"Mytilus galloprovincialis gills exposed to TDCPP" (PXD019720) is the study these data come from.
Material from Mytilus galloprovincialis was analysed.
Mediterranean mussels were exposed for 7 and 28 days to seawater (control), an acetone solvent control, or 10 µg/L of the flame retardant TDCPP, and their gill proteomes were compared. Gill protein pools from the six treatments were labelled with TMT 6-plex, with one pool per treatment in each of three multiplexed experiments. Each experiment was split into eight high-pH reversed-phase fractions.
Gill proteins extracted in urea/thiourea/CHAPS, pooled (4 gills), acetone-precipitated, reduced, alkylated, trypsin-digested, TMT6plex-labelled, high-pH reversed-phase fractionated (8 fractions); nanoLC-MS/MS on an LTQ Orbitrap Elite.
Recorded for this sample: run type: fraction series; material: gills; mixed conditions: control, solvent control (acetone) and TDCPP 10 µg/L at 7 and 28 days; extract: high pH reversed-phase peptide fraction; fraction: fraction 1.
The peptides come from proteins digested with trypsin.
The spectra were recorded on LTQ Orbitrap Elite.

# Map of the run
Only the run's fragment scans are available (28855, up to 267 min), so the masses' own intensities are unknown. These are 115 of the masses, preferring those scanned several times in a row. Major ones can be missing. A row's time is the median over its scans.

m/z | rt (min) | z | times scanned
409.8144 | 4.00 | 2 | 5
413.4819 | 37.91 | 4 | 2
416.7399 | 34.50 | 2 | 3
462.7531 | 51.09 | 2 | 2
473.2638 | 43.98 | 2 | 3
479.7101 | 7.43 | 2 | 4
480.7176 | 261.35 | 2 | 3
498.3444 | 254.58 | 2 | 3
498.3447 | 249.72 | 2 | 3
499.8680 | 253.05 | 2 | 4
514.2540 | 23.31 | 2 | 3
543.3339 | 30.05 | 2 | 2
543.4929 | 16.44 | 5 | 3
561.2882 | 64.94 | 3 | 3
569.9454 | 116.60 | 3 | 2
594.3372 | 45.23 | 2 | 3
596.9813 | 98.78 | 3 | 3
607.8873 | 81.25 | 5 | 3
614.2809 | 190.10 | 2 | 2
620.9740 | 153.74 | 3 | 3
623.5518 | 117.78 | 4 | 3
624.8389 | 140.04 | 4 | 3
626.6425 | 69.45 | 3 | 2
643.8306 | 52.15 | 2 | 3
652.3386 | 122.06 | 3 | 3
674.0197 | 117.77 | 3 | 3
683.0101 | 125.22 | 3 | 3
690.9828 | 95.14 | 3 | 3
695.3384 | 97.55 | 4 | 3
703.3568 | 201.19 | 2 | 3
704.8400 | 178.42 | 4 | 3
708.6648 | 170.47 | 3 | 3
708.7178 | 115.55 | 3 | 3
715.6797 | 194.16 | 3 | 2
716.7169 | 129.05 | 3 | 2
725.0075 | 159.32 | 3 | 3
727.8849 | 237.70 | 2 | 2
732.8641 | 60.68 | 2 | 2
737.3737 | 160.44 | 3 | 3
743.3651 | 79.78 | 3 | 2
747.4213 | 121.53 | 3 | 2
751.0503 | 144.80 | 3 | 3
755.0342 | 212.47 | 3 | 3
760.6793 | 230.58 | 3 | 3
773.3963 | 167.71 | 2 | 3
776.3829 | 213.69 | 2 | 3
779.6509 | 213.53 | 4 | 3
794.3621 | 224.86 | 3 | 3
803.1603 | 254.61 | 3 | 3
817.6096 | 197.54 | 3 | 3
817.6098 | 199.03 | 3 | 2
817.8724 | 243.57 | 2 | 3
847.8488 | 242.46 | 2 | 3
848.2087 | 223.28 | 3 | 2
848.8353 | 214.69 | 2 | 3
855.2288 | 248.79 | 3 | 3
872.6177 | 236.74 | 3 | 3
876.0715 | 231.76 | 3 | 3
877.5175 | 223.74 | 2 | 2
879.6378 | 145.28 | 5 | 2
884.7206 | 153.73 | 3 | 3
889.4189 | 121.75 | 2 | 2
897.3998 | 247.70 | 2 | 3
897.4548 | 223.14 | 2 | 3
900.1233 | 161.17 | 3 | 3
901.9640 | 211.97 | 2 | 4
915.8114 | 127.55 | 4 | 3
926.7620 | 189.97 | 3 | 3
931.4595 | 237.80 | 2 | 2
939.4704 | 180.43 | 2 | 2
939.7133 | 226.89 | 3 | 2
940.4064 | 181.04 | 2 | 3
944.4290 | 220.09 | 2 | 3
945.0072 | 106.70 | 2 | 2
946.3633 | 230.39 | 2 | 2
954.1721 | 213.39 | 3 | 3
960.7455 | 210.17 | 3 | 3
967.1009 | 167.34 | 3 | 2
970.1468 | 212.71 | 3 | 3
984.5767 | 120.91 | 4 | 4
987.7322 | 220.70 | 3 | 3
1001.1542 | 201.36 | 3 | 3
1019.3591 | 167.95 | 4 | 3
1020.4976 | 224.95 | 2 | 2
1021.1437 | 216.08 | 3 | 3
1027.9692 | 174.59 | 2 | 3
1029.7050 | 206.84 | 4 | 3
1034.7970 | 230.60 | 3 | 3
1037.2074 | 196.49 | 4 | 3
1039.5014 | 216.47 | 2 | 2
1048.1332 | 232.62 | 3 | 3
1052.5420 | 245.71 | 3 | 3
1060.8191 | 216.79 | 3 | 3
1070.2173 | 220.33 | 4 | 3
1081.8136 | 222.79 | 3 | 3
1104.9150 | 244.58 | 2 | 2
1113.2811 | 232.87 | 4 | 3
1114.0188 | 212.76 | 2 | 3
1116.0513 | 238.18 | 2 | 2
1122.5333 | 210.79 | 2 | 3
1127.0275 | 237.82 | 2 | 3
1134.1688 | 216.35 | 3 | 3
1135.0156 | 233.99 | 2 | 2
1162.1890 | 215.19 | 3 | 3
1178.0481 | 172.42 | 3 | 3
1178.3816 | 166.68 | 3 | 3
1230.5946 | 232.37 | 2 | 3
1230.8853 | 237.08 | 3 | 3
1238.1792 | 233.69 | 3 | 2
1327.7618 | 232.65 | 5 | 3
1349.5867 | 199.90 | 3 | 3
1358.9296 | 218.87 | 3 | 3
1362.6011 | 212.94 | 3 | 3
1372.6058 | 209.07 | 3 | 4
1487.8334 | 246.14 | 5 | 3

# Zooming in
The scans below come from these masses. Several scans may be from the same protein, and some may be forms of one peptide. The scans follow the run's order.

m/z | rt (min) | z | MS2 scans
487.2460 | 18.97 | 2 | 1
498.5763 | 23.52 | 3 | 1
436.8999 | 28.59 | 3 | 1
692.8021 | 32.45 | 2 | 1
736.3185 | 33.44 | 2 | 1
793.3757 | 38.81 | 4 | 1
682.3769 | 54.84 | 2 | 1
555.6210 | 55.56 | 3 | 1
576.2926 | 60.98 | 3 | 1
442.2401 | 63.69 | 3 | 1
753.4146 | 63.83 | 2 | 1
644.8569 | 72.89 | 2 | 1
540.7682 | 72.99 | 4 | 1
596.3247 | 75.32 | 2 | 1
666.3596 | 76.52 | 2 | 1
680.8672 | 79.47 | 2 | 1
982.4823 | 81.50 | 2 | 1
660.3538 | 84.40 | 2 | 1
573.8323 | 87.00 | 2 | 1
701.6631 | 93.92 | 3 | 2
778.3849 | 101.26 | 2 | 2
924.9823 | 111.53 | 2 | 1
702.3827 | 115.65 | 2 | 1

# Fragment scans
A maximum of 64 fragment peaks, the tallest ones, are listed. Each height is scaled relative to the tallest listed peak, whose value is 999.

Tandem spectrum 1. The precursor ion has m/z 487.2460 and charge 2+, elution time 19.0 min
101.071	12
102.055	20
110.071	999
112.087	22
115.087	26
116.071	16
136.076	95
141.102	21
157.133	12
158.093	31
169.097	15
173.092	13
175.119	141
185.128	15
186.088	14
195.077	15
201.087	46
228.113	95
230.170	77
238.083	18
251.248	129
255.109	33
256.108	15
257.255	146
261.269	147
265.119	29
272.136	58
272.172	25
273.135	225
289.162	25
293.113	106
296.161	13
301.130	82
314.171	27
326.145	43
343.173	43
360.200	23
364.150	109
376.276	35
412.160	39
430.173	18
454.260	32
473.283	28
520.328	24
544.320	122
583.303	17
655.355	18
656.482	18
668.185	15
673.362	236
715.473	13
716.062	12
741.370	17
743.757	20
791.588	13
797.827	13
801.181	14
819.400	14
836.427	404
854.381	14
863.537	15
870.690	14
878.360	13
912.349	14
Peak identities:
mz,ion
175.119,y1 +R
289.162,y2 +N
360.200,y3 +A
473.283,y4 +L
544.320,y5 +A
673.362,y6 +E
836.427,y7 +Y
301.130,b2 +HY
430.173,b3 +E
343.173,b6++ +ALA
158.093,y1-NH3
272.136,y2-NH3
655.355,y6-H2O
819.400,y7-NH3
412.160,b3-H2O
273.135,a2
157.133,internal AL-CO
173.092,internal EA-CO
185.128,internal AL
186.088,internal AN
201.087,internal EA
265.119,internal YE-CO
293.113,internal YE
296.161,internal EAL-H2O
314.171,internal EAL
364.150,internal YEA
102.055,imm. E
110.071,imm. H
112.087,imm. R-NH3
136.076,imm. Y
Sequence: HYEALANR
Est. probability: 99%

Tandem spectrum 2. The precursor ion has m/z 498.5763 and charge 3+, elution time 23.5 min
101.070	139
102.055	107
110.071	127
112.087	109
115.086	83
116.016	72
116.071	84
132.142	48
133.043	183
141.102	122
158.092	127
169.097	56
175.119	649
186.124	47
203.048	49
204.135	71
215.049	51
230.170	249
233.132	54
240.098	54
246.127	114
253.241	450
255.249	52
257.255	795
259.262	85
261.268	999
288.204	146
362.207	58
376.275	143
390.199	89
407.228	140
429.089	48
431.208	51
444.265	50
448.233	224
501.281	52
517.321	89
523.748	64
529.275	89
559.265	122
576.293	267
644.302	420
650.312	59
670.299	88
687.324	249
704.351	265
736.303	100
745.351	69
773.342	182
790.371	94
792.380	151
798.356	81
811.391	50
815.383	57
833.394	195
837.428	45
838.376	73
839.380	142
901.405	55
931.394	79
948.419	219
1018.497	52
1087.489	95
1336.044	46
Peak identities:
mz,ion
175.119,y1 +R
288.204,y2 +I
448.233,y3 +C(cam)
576.293,y4 +Q
704.351,y5 +Q
833.394,y6 +E
948.419,y7 +D
390.199,b1 +(tmt)-C(cam)
790.371,b4 +RDE
523.748,b6++ +QQ
158.092,y1-NH3
431.208,y3-NH3
559.265,y4-NH3
687.324,y5-NH3
815.383,y6-H2O
931.394,y7-NH3
1087.489,y8-NH3
529.275,b2-NH3
644.302,b3-NH3
773.342,b4-NH3
901.405,b5-NH3
362.207,a1
101.070,imm. Q
102.055,imm. E
112.087,imm. R-NH3
133.043,imm. C(cam)
230.170,tag ion
Sequence: (tmt)-C(cam)RDEQQC(cam)IR
Est. probability: 99%

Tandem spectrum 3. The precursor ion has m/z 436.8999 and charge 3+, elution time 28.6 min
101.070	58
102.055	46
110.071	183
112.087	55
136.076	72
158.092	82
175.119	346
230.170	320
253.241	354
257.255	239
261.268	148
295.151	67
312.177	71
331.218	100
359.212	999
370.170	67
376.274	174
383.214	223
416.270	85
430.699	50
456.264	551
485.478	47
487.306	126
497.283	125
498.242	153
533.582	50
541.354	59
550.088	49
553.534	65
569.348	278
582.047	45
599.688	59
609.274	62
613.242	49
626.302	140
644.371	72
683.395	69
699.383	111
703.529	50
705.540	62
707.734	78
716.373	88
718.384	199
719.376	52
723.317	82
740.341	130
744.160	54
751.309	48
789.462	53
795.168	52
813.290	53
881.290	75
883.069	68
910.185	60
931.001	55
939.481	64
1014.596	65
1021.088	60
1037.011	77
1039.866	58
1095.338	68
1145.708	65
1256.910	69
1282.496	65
Peak identities:
mz,ion
175.119,y1 +R
312.177,y2 +H
383.214,y3 +A
498.242,y4 +D
626.302,y5 +Q
740.341,y6 +N
359.212,b1 +(tmt)-E
456.264,b2 +P
569.348,b3 +I
683.395,b4 +N
158.092,y1-NH3
295.151,y2-NH3
609.274,y5-NH3
723.317,y6-NH3
331.218,a1
541.354,a3
101.070,imm. Q
102.055,imm. E
110.071,imm. H
112.087,imm. R-NH3
230.170,tag ion
Sequence: (tmt)-EPINQDAHR
Est. probability: 99%

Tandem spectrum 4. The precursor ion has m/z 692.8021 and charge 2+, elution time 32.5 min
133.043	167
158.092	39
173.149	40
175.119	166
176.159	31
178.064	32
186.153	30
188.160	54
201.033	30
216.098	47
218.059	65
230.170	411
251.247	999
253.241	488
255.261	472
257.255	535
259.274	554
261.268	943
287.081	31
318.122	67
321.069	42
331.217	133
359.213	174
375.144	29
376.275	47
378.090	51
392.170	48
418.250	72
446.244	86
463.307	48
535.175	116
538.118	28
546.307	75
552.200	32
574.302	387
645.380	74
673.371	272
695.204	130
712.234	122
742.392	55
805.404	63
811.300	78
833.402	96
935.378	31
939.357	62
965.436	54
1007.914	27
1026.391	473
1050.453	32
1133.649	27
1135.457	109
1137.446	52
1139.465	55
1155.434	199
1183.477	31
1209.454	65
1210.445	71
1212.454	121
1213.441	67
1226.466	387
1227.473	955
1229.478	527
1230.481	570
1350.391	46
Peak identities:
mz,ion
175.119,y1 +R
392.170,y3 +GC(cam)
552.200,y4 +C(cam)
712.234,y5 +C(cam)
811.300,y6 +V
939.357,y7 +Q
1026.391,y8 +S
359.213,b1 +(tmt)-E
446.244,b2 +S
574.302,b3 +Q
673.371,b4 +V
833.402,b5 +C(cam)
1050.453,b7 +C(cam)G
158.092,y1-NH3
318.122,y2-NH3
375.144,y3-NH3
535.175,y4-NH3
695.204,y5-NH3
331.217,a1
418.250,a2
546.307,a3
645.380,a4
805.404,a5
378.090,internal C(cam)C(cam)G
538.118,internal C(cam)C(cam)GC(cam)
133.043,imm. C(cam)
230.170,tag ion
Sequence: (tmt)-ESQVC(cam)C(cam)GC(cam)R
Est. probability: 99%

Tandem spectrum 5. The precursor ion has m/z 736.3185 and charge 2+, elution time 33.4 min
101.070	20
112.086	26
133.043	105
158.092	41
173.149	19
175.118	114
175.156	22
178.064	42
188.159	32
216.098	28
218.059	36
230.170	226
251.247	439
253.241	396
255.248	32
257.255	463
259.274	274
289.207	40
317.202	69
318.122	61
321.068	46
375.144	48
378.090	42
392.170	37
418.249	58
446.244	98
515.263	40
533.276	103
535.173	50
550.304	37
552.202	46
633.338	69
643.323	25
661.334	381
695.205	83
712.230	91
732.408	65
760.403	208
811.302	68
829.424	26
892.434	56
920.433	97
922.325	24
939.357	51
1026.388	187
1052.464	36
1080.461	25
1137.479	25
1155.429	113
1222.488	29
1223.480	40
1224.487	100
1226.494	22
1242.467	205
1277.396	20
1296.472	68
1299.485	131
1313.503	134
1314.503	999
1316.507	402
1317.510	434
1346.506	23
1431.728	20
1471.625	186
Against scan 4, this peptide measures about 87.03 Da heavier. The peaks in common include scan 4's y1, y3, y4, y5, y6, y7 and y8. Moved by the same mass: that scan's b1 to 446.244 (b2 here), b2 to 533.276 (b3 here), b3 to 661.334 (b4 here), b4 to 760.403 (b5 here), b5 to 920.433 (b6 here).
Peak identities:
mz,ion
175.118,y1 +R
392.170,y3 +GC(cam)
552.202,y4 +C(cam)
712.230,y5 +C(cam)
811.302,y6 +V
939.357,y7 +Q
1026.388,y8 +S
1155.429,y9 +E
317.202,b1 +(tmt)-S
446.244,b2 +E
533.276,b3 +S
661.334,b4 +Q
760.403,b5 +V
920.433,b6 +C(cam)
1080.461,b7 +C(cam)
1137.479,b8 +G
158.092,y1-NH3
318.122,y2-NH3
375.144,y3-NH3
535.173,y4-NH3
695.205,y5-NH3
922.325,y7-NH3
515.263,b3-H2O
643.323,b4-H2O
289.207,a1
418.249,a2
633.338,a4
732.408,a5
892.434,a6
1052.464,a7
1471.625,precursor
378.090,internal C(cam)C(cam)G
101.070,imm. Q
112.086,imm. R-NH3
133.043,imm. C(cam)
230.170,tag ion
Sequence: (tmt)-SESQVC(cam)C(cam)GC(cam)R
Est. probability: 99%

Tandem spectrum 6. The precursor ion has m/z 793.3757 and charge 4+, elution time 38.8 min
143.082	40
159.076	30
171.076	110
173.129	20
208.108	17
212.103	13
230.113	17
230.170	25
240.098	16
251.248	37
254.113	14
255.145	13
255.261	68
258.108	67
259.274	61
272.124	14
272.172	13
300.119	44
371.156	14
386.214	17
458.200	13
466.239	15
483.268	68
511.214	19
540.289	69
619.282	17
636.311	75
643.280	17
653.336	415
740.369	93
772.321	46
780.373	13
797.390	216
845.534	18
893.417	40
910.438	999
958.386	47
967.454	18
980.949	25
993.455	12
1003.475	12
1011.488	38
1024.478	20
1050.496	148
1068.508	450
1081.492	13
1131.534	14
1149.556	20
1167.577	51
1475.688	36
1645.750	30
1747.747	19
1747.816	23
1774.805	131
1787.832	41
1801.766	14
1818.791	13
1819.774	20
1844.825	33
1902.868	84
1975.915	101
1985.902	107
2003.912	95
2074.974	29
Peak identities: no ion series assigned
Sequence: unknown

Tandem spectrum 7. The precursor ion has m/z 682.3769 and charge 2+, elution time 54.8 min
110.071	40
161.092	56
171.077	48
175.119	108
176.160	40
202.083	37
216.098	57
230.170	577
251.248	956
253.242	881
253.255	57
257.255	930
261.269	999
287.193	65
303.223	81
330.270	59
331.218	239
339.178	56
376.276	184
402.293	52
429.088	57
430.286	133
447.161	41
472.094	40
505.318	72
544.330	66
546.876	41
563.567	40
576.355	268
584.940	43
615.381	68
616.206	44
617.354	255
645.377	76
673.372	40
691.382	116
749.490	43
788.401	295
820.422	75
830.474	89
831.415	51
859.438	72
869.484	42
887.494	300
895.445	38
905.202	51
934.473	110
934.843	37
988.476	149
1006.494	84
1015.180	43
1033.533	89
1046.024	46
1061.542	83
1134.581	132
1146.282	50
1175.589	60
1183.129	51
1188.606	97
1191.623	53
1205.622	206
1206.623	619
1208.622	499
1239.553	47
Peak identities:
mz,ion
376.276,y1 +K(tmt)
505.318,y2 +E
576.355,y3 +A
691.382,y4 +D
820.422,y5 +E
934.473,y6 +N
1033.533,y7 +V
331.218,b1 +(tmt)-T
430.286,b2 +V
544.330,b3 +N
673.372,b4 +E
788.401,b5 +D
859.438,b6 +A
988.476,b7 +E
303.223,a1
402.293,a2
645.377,a4
230.170,tag ion
Sequence: (tmt)-TVNEDAEK(tmt)
Est. probability: 99%

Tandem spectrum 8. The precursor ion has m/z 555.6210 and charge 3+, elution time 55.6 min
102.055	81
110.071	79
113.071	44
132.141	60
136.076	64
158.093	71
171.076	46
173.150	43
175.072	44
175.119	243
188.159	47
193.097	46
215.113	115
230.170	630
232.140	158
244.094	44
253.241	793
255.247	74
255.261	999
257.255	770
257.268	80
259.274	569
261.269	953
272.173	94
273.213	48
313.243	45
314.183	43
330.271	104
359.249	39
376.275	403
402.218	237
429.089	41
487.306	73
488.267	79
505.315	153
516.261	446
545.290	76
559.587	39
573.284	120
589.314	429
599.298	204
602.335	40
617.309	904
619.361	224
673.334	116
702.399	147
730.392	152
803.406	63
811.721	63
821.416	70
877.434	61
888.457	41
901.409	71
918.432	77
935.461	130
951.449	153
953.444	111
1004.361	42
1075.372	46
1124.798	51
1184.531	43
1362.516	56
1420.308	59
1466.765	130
Peak identities:
mz,ion
376.275,y1 +K(tmt)
505.315,y2 +E
619.361,y3 +N
821.416,y5 +SD
935.461,y6 +N
402.218,b2 +(tmt)-GD
516.261,b3 +N
617.309,b4 +T
730.392,b5 +I
359.249,y1-NH3
487.306,y2-H2O
602.335,y3-NH3
803.406,y5-H2O
918.432,y6-NH3
599.298,b4-H2O
488.267,a3
589.314,a4
702.399,a5
102.055,imm. E
230.170,tag ion
Sequence: (tmt)-GDNTINSDNEK(tmt)
Est. probability: 99%

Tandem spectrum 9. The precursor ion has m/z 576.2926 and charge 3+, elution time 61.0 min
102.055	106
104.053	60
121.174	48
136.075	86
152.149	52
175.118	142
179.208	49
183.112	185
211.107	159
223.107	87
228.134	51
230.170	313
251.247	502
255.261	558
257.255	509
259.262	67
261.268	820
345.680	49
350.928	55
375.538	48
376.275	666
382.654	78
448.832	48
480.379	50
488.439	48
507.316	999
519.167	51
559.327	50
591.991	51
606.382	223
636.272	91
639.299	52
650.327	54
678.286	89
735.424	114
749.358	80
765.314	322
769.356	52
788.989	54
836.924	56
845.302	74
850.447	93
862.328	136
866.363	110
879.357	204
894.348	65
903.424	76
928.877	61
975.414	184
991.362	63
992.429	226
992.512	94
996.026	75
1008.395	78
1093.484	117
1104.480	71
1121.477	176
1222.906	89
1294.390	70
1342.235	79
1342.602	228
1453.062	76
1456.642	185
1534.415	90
Peak identities:
mz,ion
376.275,y1 +K(tmt)
507.316,y2 +M
606.382,y3 +V
735.424,y4 +E
850.447,y5 +D
228.134,b2 +LN
749.358,b6
992.429,b8 +QD
1121.477,b9 +E
211.107,b2-NH3
975.414,b8-NH3
1104.480,b9-NH3
1093.484,a9
102.055,imm. E
104.053,imm. M
136.075,imm. Y
230.170,tag ion
Sequence: LNSYRDQDEVMK(tmt)
Est. probability: 99%

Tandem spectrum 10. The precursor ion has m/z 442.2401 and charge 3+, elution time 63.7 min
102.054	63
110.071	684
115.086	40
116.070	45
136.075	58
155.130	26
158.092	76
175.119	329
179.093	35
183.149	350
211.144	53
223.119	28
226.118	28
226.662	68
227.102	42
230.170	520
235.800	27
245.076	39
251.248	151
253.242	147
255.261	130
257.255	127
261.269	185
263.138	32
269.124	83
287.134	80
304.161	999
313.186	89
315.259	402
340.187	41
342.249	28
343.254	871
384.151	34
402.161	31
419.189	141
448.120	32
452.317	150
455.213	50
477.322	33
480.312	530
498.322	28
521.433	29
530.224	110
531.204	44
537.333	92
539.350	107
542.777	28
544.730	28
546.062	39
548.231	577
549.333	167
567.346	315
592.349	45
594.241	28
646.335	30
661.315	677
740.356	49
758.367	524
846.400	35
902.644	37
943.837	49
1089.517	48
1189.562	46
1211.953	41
Peak identities:
mz,ion
175.119,y1 +R
304.161,y2 +E
419.189,y3 +D
548.231,y4 +E
661.315,y5 +I
758.367,y6 +P
343.254,b1 +(tmt)-L
480.312,b2 +H
567.346,b3 +S
158.092,y1-NH3
287.134,y2-NH3
402.161,y3-NH3
530.224,y4-H2O
531.204,y4-NH3
740.356,y6-H2O
549.333,b3-H2O
315.259,a1
452.317,a2
539.350,a3
183.149,internal PI-CO
211.144,internal PI
245.076,internal ED
340.187,internal PIE
455.213,internal PIED
102.054,imm. E
110.071,imm. H
230.170,tag ion
Sequence: (tmt)-LHSPIEDER
Est. probability: 99%

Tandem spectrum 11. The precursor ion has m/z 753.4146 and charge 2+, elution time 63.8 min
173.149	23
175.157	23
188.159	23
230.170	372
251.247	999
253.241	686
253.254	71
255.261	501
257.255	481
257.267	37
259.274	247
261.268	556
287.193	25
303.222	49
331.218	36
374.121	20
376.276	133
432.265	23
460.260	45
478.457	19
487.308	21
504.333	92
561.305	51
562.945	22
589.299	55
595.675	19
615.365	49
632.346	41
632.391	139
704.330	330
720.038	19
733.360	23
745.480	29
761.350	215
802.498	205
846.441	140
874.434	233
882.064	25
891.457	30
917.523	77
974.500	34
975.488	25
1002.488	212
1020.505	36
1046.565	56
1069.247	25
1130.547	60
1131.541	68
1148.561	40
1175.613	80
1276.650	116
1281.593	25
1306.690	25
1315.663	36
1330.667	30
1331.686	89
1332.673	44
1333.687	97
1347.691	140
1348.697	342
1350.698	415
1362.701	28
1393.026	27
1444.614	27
Peak identities:
mz,ion
376.276,y1 +K(tmt)
504.333,y2 +Q
632.391,y3 +Q
745.480,y4 +I
802.498,y5 +G
917.523,y6 +D
1046.565,y7 +E
1175.613,y8 +E
331.218,b1 +(tmt)-T
460.260,b2 +E
589.299,b3 +E
704.330,b4 +D
761.350,b5 +G
874.434,b6 +I
1002.488,b7 +Q
1130.547,b8 +Q
487.308,y2-NH3
615.365,y3-NH3
303.222,a1
432.265,a2
561.305,a3
733.360,a5
846.441,a6
974.500,a7
374.121,internal EED
230.170,tag ion
1131.541,b8 isotope
Sequence: (tmt)-TEEDGIQQK(tmt)
Est. probability: 99%

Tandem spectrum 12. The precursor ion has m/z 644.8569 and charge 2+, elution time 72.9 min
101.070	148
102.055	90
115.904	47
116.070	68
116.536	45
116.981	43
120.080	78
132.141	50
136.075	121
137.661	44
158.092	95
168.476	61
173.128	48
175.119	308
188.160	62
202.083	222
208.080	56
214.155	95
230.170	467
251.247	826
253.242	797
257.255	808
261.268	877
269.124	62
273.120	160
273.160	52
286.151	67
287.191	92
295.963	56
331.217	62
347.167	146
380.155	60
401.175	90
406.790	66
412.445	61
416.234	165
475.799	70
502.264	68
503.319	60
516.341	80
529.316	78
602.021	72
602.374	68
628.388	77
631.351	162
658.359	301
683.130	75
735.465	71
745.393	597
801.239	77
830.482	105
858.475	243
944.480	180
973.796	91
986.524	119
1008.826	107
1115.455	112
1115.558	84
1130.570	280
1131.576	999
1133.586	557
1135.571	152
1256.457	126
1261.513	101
Peak identities:
mz,ion
175.119,y1 +R
631.351,y5
287.191,b1 +(tmt)-G
416.234,b2 +E
529.316,b3 +I
658.359,b4 +E
745.393,b5 +S
858.475,b6 +L
158.092,y1-NH3
286.151,y2-NH3
830.482,a6
101.070,imm. Q
102.055,imm. E
230.170,tag ion
Sequence: (tmt)-GEIESLQQR
Est. probability: 95%

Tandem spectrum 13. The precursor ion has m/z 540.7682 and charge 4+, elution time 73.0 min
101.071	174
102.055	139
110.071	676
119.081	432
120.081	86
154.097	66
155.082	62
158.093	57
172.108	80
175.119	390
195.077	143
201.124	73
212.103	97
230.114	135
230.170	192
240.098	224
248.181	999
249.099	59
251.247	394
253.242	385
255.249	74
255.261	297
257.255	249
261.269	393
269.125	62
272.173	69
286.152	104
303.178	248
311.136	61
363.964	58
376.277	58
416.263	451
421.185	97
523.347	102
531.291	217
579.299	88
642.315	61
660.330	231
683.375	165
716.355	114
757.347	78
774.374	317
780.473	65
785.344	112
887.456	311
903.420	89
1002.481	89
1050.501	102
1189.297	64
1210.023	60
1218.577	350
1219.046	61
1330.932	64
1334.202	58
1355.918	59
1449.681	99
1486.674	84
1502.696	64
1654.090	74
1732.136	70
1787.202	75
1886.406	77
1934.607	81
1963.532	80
Peak identities:
mz,ion
175.119,y1 +R
303.178,y2 +Q
416.263,y3 +I
531.291,y4 +D
660.330,y5 +E
774.374,y6 +N
887.456,y7 +L
1002.481,y8 +D
1502.696,y12
158.093,y1-NH3
286.152,y2-NH3
642.315,y5-H2O
757.347,y6-NH3
1218.577,y10-H2O
101.071,imm. Q
102.055,imm. E
110.071,imm. H
120.081,imm. F
230.170,tag ion
Sequence: (tmt)-TQQAEHFSDLNEDIQR
Est. probability: 99%

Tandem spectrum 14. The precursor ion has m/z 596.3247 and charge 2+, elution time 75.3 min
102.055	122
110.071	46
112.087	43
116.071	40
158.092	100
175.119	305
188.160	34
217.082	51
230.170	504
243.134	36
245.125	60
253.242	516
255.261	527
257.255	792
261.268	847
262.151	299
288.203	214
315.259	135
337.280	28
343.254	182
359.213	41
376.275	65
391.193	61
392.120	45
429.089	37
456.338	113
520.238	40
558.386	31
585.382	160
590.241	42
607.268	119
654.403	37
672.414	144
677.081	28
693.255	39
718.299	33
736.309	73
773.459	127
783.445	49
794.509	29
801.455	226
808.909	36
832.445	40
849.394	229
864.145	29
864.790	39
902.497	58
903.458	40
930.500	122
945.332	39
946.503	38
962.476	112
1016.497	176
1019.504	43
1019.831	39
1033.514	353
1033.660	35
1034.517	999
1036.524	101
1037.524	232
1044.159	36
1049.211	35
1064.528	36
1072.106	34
Peak identities:
mz,ion
175.119,y1 +R
262.151,y2 +S
391.193,y3 +E
520.238,y4 +E
607.268,y5 +S
736.309,y6 +E
849.394,y7 +L
343.254,b1 +(tmt)-L
456.338,b2 +L
585.382,b3 +E
672.414,b4 +S
801.455,b5 +E
930.500,b6 +E
158.092,y1-NH3
245.125,y2-NH3
590.241,y5-NH3
718.299,y6-H2O
654.403,b4-H2O
783.445,b5-H2O
315.259,a1
773.459,a5
102.055,imm. E
112.087,imm. R-NH3
230.170,tag ion
Sequence: (tmt)-LLESEESR
Est. probability: 99%

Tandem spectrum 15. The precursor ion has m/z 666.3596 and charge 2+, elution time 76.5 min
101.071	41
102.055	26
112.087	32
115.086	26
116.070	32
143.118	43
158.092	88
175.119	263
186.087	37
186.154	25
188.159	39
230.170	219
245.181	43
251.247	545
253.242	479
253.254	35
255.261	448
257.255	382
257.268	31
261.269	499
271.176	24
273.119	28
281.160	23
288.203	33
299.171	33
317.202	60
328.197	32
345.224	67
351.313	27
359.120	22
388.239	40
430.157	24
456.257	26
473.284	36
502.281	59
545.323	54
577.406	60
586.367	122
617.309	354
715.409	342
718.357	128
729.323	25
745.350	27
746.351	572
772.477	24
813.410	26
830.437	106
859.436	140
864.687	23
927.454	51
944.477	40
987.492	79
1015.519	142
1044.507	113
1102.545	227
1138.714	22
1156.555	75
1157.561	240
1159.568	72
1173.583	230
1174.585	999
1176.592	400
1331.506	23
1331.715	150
Peak identities:
mz,ion
175.119,y1 +R
288.203,y2 +L
345.224,y3 +G
473.284,y4 +Q
586.367,y5 +I
715.409,y6 +E
830.437,y7 +D
944.477,y8 +N
1015.519,y9 +A
317.202,b1 +(tmt)-S
388.239,b2 +A
502.281,b3 +N
617.309,b4 +D
746.351,b5 +E
859.436,b6 +I
987.492,b7 +Q
1044.507,b8 +G
158.092,y1-NH3
271.176,y2-NH3
328.197,y3-NH3
456.257,y4-NH3
813.410,y7-NH3
927.454,y8-NH3
729.323,b5-NH3
718.357,a5
1331.715,precursor
299.171,internal IQG
359.120,internal NDE
430.157,internal ANDE
101.071,imm. Q
102.055,imm. E
112.087,imm. R-NH3
230.170,tag ion
Sequence: (tmt)-SANDEIQGLR
Est. probability: 99%

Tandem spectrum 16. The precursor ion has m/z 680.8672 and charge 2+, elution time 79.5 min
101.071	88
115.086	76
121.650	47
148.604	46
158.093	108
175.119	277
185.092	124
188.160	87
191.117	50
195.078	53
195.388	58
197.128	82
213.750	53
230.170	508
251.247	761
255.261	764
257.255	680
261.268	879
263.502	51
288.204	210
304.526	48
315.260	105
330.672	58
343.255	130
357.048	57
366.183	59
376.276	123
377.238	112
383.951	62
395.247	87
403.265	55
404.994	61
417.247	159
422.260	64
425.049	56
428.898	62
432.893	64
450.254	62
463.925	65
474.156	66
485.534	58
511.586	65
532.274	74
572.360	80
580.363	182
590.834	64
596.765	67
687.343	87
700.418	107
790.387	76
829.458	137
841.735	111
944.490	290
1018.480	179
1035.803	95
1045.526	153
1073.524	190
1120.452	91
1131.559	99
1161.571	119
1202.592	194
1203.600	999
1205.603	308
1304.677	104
Peak identities:
mz,ion
175.119,y1 +R
288.204,y2 +L
417.247,y3 +E
532.274,y4 +D
1018.480,y8
343.255,b1 +(tmt)-L
572.360,b3 +TQ
700.418,b4 +Q
829.458,b5 +E
944.490,b6 +D
1073.524,b7 +E
158.093,y1-NH3
315.260,a1
101.071,imm. Q
230.170,tag ion
Sequence: (tmt)-LTQQEDELR
Est. probability: 99%

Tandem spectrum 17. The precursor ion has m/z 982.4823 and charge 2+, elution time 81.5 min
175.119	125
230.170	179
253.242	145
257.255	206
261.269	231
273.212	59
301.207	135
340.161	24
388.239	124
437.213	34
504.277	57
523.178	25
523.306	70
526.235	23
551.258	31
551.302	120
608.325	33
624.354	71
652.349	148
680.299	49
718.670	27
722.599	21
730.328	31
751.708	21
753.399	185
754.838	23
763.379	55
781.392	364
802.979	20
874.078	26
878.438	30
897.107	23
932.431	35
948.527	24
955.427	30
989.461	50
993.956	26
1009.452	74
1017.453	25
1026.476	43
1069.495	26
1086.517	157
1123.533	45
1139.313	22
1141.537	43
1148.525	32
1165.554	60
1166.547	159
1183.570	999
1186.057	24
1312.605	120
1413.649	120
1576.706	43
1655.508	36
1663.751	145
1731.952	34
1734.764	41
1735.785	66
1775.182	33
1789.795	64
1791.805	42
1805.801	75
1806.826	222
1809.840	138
Peak identities:
mz,ion
175.119,y1 +R
504.277,y4 +SLE
932.431,y8
989.461,y9 +G
1086.517,y10 +P
1183.570,y11 +P
1312.605,y12 +E
1413.649,y13 +T
1576.706,y14 +Y
1663.751,y15 +S
301.207,b1 +(tmt)-A
388.239,b2 +S
551.302,b3 +Y
652.349,b4 +T
781.392,b5 +E
878.438,b6 +P
730.328,y6-NH3
1069.495,y10-NH3
1165.554,y11-H2O
1166.547,y11-NH3
763.379,b5-H2O
273.212,a1
523.306,a3
624.354,a4
753.399,a5
340.161,internal PGGQ
437.213,internal PPGGQ
551.258,internal PPGGQN
230.170,tag ion
Sequence: (tmt)-ASYTEPPGGQNESLER
Est. probability: 99%

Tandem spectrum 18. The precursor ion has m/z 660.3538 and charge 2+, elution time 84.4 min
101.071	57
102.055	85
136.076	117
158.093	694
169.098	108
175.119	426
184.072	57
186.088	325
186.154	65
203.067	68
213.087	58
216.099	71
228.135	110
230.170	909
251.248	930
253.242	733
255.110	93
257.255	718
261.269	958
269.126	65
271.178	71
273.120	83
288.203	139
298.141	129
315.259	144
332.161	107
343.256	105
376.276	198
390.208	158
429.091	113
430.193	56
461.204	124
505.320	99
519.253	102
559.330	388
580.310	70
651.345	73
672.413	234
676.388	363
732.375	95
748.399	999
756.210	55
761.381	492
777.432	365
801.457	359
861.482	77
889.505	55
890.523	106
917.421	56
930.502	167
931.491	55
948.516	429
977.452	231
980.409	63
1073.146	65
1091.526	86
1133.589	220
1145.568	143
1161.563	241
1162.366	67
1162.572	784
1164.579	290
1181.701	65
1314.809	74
Peak identities:
mz,ion
175.119,y1 +R
390.208,y3 +SQ
519.253,y4 +E
761.381,y6 +IE
977.452,y8 +TD
343.256,b1 +(tmt)-I
559.330,b3 +TD
672.413,b4 +I
801.457,b5 +E
930.502,b6 +E
158.093,y1-NH3
430.193,y7-NH3++
315.259,a1
651.345,precursor-H2O++
101.071,imm. Q
102.055,imm. E
230.170,tag ion
Sequence: (tmt)-ITDIEESQR
Est. probability: 99%

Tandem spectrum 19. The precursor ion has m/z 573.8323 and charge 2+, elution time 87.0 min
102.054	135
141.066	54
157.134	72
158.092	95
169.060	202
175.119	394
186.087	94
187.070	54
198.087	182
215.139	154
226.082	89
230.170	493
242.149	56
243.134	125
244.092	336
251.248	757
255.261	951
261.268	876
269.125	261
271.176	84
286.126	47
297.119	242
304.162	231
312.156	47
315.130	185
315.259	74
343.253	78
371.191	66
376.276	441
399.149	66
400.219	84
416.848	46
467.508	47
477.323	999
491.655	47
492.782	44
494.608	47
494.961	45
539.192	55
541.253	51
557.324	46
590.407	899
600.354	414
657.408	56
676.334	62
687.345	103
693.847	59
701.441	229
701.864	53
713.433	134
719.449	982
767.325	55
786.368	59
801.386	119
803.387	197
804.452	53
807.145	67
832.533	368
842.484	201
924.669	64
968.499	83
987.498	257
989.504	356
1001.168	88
Peak identities:
mz,ion
376.276,y1 +K(tmt)
477.323,y2 +T
590.407,y3 +L
719.449,y4 +E
832.533,y5 +L
187.070,b2 +EG
244.092,b3 +G
315.130,b4 +A
701.441,y4-H2O
169.060,b2-H2O
226.082,b3-H2O
297.119,b4-H2O
102.054,a1
186.087,internal GGA
242.149,internal GAL
371.191,internal GALE
230.170,tag ion
Sequence: EGGALELTK(tmt)
Est. probability: 99%

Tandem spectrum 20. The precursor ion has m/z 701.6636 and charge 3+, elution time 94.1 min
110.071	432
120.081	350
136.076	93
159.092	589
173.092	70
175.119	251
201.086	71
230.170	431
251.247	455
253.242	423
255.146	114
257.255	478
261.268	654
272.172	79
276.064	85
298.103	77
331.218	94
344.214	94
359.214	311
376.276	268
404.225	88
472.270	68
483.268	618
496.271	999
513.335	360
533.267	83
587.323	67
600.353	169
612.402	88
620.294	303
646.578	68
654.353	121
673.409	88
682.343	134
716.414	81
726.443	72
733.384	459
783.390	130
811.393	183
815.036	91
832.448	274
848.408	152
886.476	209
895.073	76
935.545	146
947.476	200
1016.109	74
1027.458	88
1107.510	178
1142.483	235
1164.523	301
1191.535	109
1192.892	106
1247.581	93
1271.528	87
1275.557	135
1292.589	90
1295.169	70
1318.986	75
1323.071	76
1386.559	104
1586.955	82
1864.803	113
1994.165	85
Peak identities:
mz,ion
175.119,y1 +R
404.225,y3 +TQ
533.267,y4 +E
620.294,y5 +S
733.384,y6 +L
832.448,y7 +V
947.476,y8 +D
1107.510,y9 +C(cam)
1164.523,y10 +G
1292.589,y11 +Q
359.214,b1 +(tmt)-E
496.271,b2 +H
682.343,b3 +W
811.393,b4 +E
1271.528,b8
1275.557,y11-NH3
331.218,a1
654.353,a3
276.064,internal C(cam)D
110.071,imm. H
159.092,imm. W
230.170,tag ion
Sequence: (tmt)-EHWEQGC(cam)DVLSETQR
Est. probability: 99%
Apparently also in the isolation window: (tmt)-NQNDFLDDEYHPNPR (3+), giving y2 272.172, b2 472.270, y4 483.268, y6 783.390, b5 848.408, y8 1027.458, y9 1142.483

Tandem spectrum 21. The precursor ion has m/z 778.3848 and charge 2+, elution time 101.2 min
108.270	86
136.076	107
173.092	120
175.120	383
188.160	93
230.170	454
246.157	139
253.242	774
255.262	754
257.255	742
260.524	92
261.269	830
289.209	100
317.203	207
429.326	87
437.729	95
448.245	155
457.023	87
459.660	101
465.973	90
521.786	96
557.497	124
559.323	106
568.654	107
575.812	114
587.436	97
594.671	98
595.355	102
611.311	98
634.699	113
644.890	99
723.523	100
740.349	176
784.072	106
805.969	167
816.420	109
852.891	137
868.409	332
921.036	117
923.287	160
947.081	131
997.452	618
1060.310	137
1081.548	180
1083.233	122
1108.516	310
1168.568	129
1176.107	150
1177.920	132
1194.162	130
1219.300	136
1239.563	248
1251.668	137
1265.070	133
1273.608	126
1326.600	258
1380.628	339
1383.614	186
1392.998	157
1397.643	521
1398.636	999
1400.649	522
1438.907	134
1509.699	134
Peak identities:
mz,ion
175.120,y1 +R
246.157,y2 +A
559.323,y5 +LAE
816.420,y7 +QE
1239.563,y10 +MYE
317.203,b1 +(tmt)-S
448.245,b2 +M
611.311,b3 +Y
740.349,b4 +E
868.409,b5 +Q
997.452,b6 +E
289.209,a1
136.076,imm. Y
230.170,tag ion
Sequence: (tmt)-SMYEQELAEAR
Est. probability: 99%

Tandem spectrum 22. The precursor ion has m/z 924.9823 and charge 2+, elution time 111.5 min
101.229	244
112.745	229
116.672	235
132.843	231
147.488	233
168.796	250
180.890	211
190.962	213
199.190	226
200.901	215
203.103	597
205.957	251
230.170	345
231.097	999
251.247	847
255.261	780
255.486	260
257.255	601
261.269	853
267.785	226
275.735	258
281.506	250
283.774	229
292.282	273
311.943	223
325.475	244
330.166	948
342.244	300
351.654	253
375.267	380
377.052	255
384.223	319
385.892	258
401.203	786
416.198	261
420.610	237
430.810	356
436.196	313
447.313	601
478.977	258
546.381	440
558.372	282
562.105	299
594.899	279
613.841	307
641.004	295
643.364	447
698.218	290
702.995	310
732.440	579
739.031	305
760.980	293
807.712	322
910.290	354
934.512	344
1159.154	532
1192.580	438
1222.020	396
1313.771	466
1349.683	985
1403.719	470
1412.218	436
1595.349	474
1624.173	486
Peak identities:
mz,ion
447.313,y2 +AK(tmt)
546.381,y3 +V
732.440,y5 +GE
1349.683,y11
231.097,b2 +TE
330.166,b3 +V
401.203,b4 +A
203.103,a2
230.170,tag ion
Sequence: TEVAVLGDTC(cam)AGEVAK(tmt)
Est. probability: 80%

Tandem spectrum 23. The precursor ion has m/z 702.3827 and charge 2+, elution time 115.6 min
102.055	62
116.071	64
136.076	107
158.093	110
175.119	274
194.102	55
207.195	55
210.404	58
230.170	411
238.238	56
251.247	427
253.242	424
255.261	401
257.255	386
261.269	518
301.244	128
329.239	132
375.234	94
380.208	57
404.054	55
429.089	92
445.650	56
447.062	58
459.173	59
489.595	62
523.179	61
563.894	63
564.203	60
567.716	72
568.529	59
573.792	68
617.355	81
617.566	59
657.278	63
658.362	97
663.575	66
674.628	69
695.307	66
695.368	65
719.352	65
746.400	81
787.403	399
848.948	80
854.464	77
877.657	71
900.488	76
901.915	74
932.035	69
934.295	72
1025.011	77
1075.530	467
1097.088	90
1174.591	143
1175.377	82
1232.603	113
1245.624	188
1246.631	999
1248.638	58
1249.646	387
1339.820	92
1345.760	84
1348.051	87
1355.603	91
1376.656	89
Peak identities:
mz,ion
175.119,y1 +R
375.234,y3 +SL
617.355,y5 +IE
746.400,y6 +E
1075.530,y9 +AEE
329.239,b1 +(tmt)-V
658.362,b4 +AEE
787.403,b5 +E
900.488,b6 +I
158.093,y1-NH3
301.244,a1
459.173,internal AEEE
102.055,imm. E
230.170,tag ion
Sequence: (tmt)-VAEEEIESLR
Est. probability: 99%

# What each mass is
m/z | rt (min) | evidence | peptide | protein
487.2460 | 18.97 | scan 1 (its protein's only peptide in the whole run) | HYEALANR | Protein transport protein SEC23 (A0A8B6BZ28) (rests on one peptide)
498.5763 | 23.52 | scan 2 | (tmt)-C(cam)RDEQQC(cam)IR | Uncharacterized protein (A0A8B6D441)
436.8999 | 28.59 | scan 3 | (tmt)-EPINQDAHR | a variant or close relative of Epidermal growth factor receptor kinase substrate 8 (A0A8B6GM96)
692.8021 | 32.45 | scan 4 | (tmt)-ESQVC(cam)C(cam)GC(cam)R | TNF ligand-like 1 (A0A0C5PIY0)
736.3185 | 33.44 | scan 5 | (tmt)-SESQVC(cam)C(cam)GC(cam)R | TNF ligand-like 1 (A0A0C5PIY0)
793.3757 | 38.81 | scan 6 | unknown | -
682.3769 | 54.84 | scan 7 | (tmt)-TVNEDAEK(tmt) | Dystonin (A0A8B6GZS7)
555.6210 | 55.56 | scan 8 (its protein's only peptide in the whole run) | (tmt)-GDNTINSDNEK(tmt) | Uncharacterized protein (A0A8B6BYR4) (rests on one peptide)
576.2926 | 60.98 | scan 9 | LNSYRDQDEVMK(tmt) | VWFA domain-containing protein (A0A8B6EJF4)
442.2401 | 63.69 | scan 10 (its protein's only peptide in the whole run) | (tmt)-LHSPIEDER | Uncharacterized protein (A0A8B6CLZ5) (rests on one peptide)
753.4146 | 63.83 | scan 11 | (tmt)-TEEDGIQQK(tmt) | Rootletin (A0A8B6DRF6)
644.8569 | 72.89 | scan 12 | (tmt)-GEIESLQQR | Golgin subfamily B member 1 (A0A8B6HT29)
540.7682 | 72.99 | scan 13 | (tmt)-TQQAEHFSDLNEDIQR | Nesprin-1 (A0A8B6F2T3)
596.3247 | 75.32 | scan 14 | (tmt)-LLESEESR | Neurofilament medium polypeptide (Neurofilament 3) (A0A8B6BJC2)
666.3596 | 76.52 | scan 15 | (tmt)-SANDEIQGLR | Golgin subfamily B member 1 (A0A8B6HT29)
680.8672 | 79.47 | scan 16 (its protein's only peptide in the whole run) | (tmt)-LTQQEDELR | Golgin subfamily A member 2 (A0A8B6ECM3) (rests on one peptide)
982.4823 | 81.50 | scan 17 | (tmt)-ASYTEPPGGQNESLER | Epidermal growth factor receptor kinase substrate 8 (A0A8B6GM96)
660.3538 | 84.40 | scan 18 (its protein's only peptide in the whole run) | (tmt)-ITDIEESQR | Brain tumor protein (A0A8B6DBJ6) (rests on one peptide)
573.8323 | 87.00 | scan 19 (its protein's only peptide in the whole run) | EGGALELTK(tmt) | Solute carrier family 25 (Mitochondrial phosphate transporter), member 3 (A0A8B6FIW7) (rests on one peptide)
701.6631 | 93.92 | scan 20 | (tmt)-EHWEQGC(cam)DVLSETQR | Nesprin-1 (A0A8B6F2T3)
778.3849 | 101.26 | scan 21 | (tmt)-SMYEQELAEAR | Neurofilament medium polypeptide (Neurofilament 3) (A0A8B6BJC2)
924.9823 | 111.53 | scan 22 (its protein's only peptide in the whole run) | TEVAVLGDTC(cam)AGEVAK(tmt) (uncertain) | Uncharacterized protein (A0A8B6H6F6), if the peptide is right (rests on one peptide)
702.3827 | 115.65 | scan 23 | (tmt)-VAEEEIESLR | Golgin subfamily B member 1 (A0A8B6HT29)

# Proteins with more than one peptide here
- Scans 3 and 17: 2 peptides of Epidermal growth factor receptor kinase substrate 8 (MGAL_10B049922, A0A8B6GM96) or of its close relatives.
- Scans 4 and 5: 2 peptides of TNF ligand-like 1 (A0A0C5PIY0). These scans cover residues 58-67 of its 264 residues.
- Scans 12, 15 and 23: 3 peptides of Golgin subfamily B member 1 (MGAL_10B045670, A0A8B6HT29). These scans cover residues 462-471, 1763-1771 and 1991-2000 of its 2251 residues.
- Scans 13 and 20: 2 peptides of Nesprin-1 (MGAL_10B088968, A0A8B6F2T3). These scans cover residues 209-224 and 789-803 of its 3531 residues.
- Scans 14 and 21: 2 peptides of Neurofilament medium polypeptide (Neurofilament 3) (MGAL_10B066059, A0A8B6BJC2). These scans cover residues 155-165 and 452-459 of its 706 residues.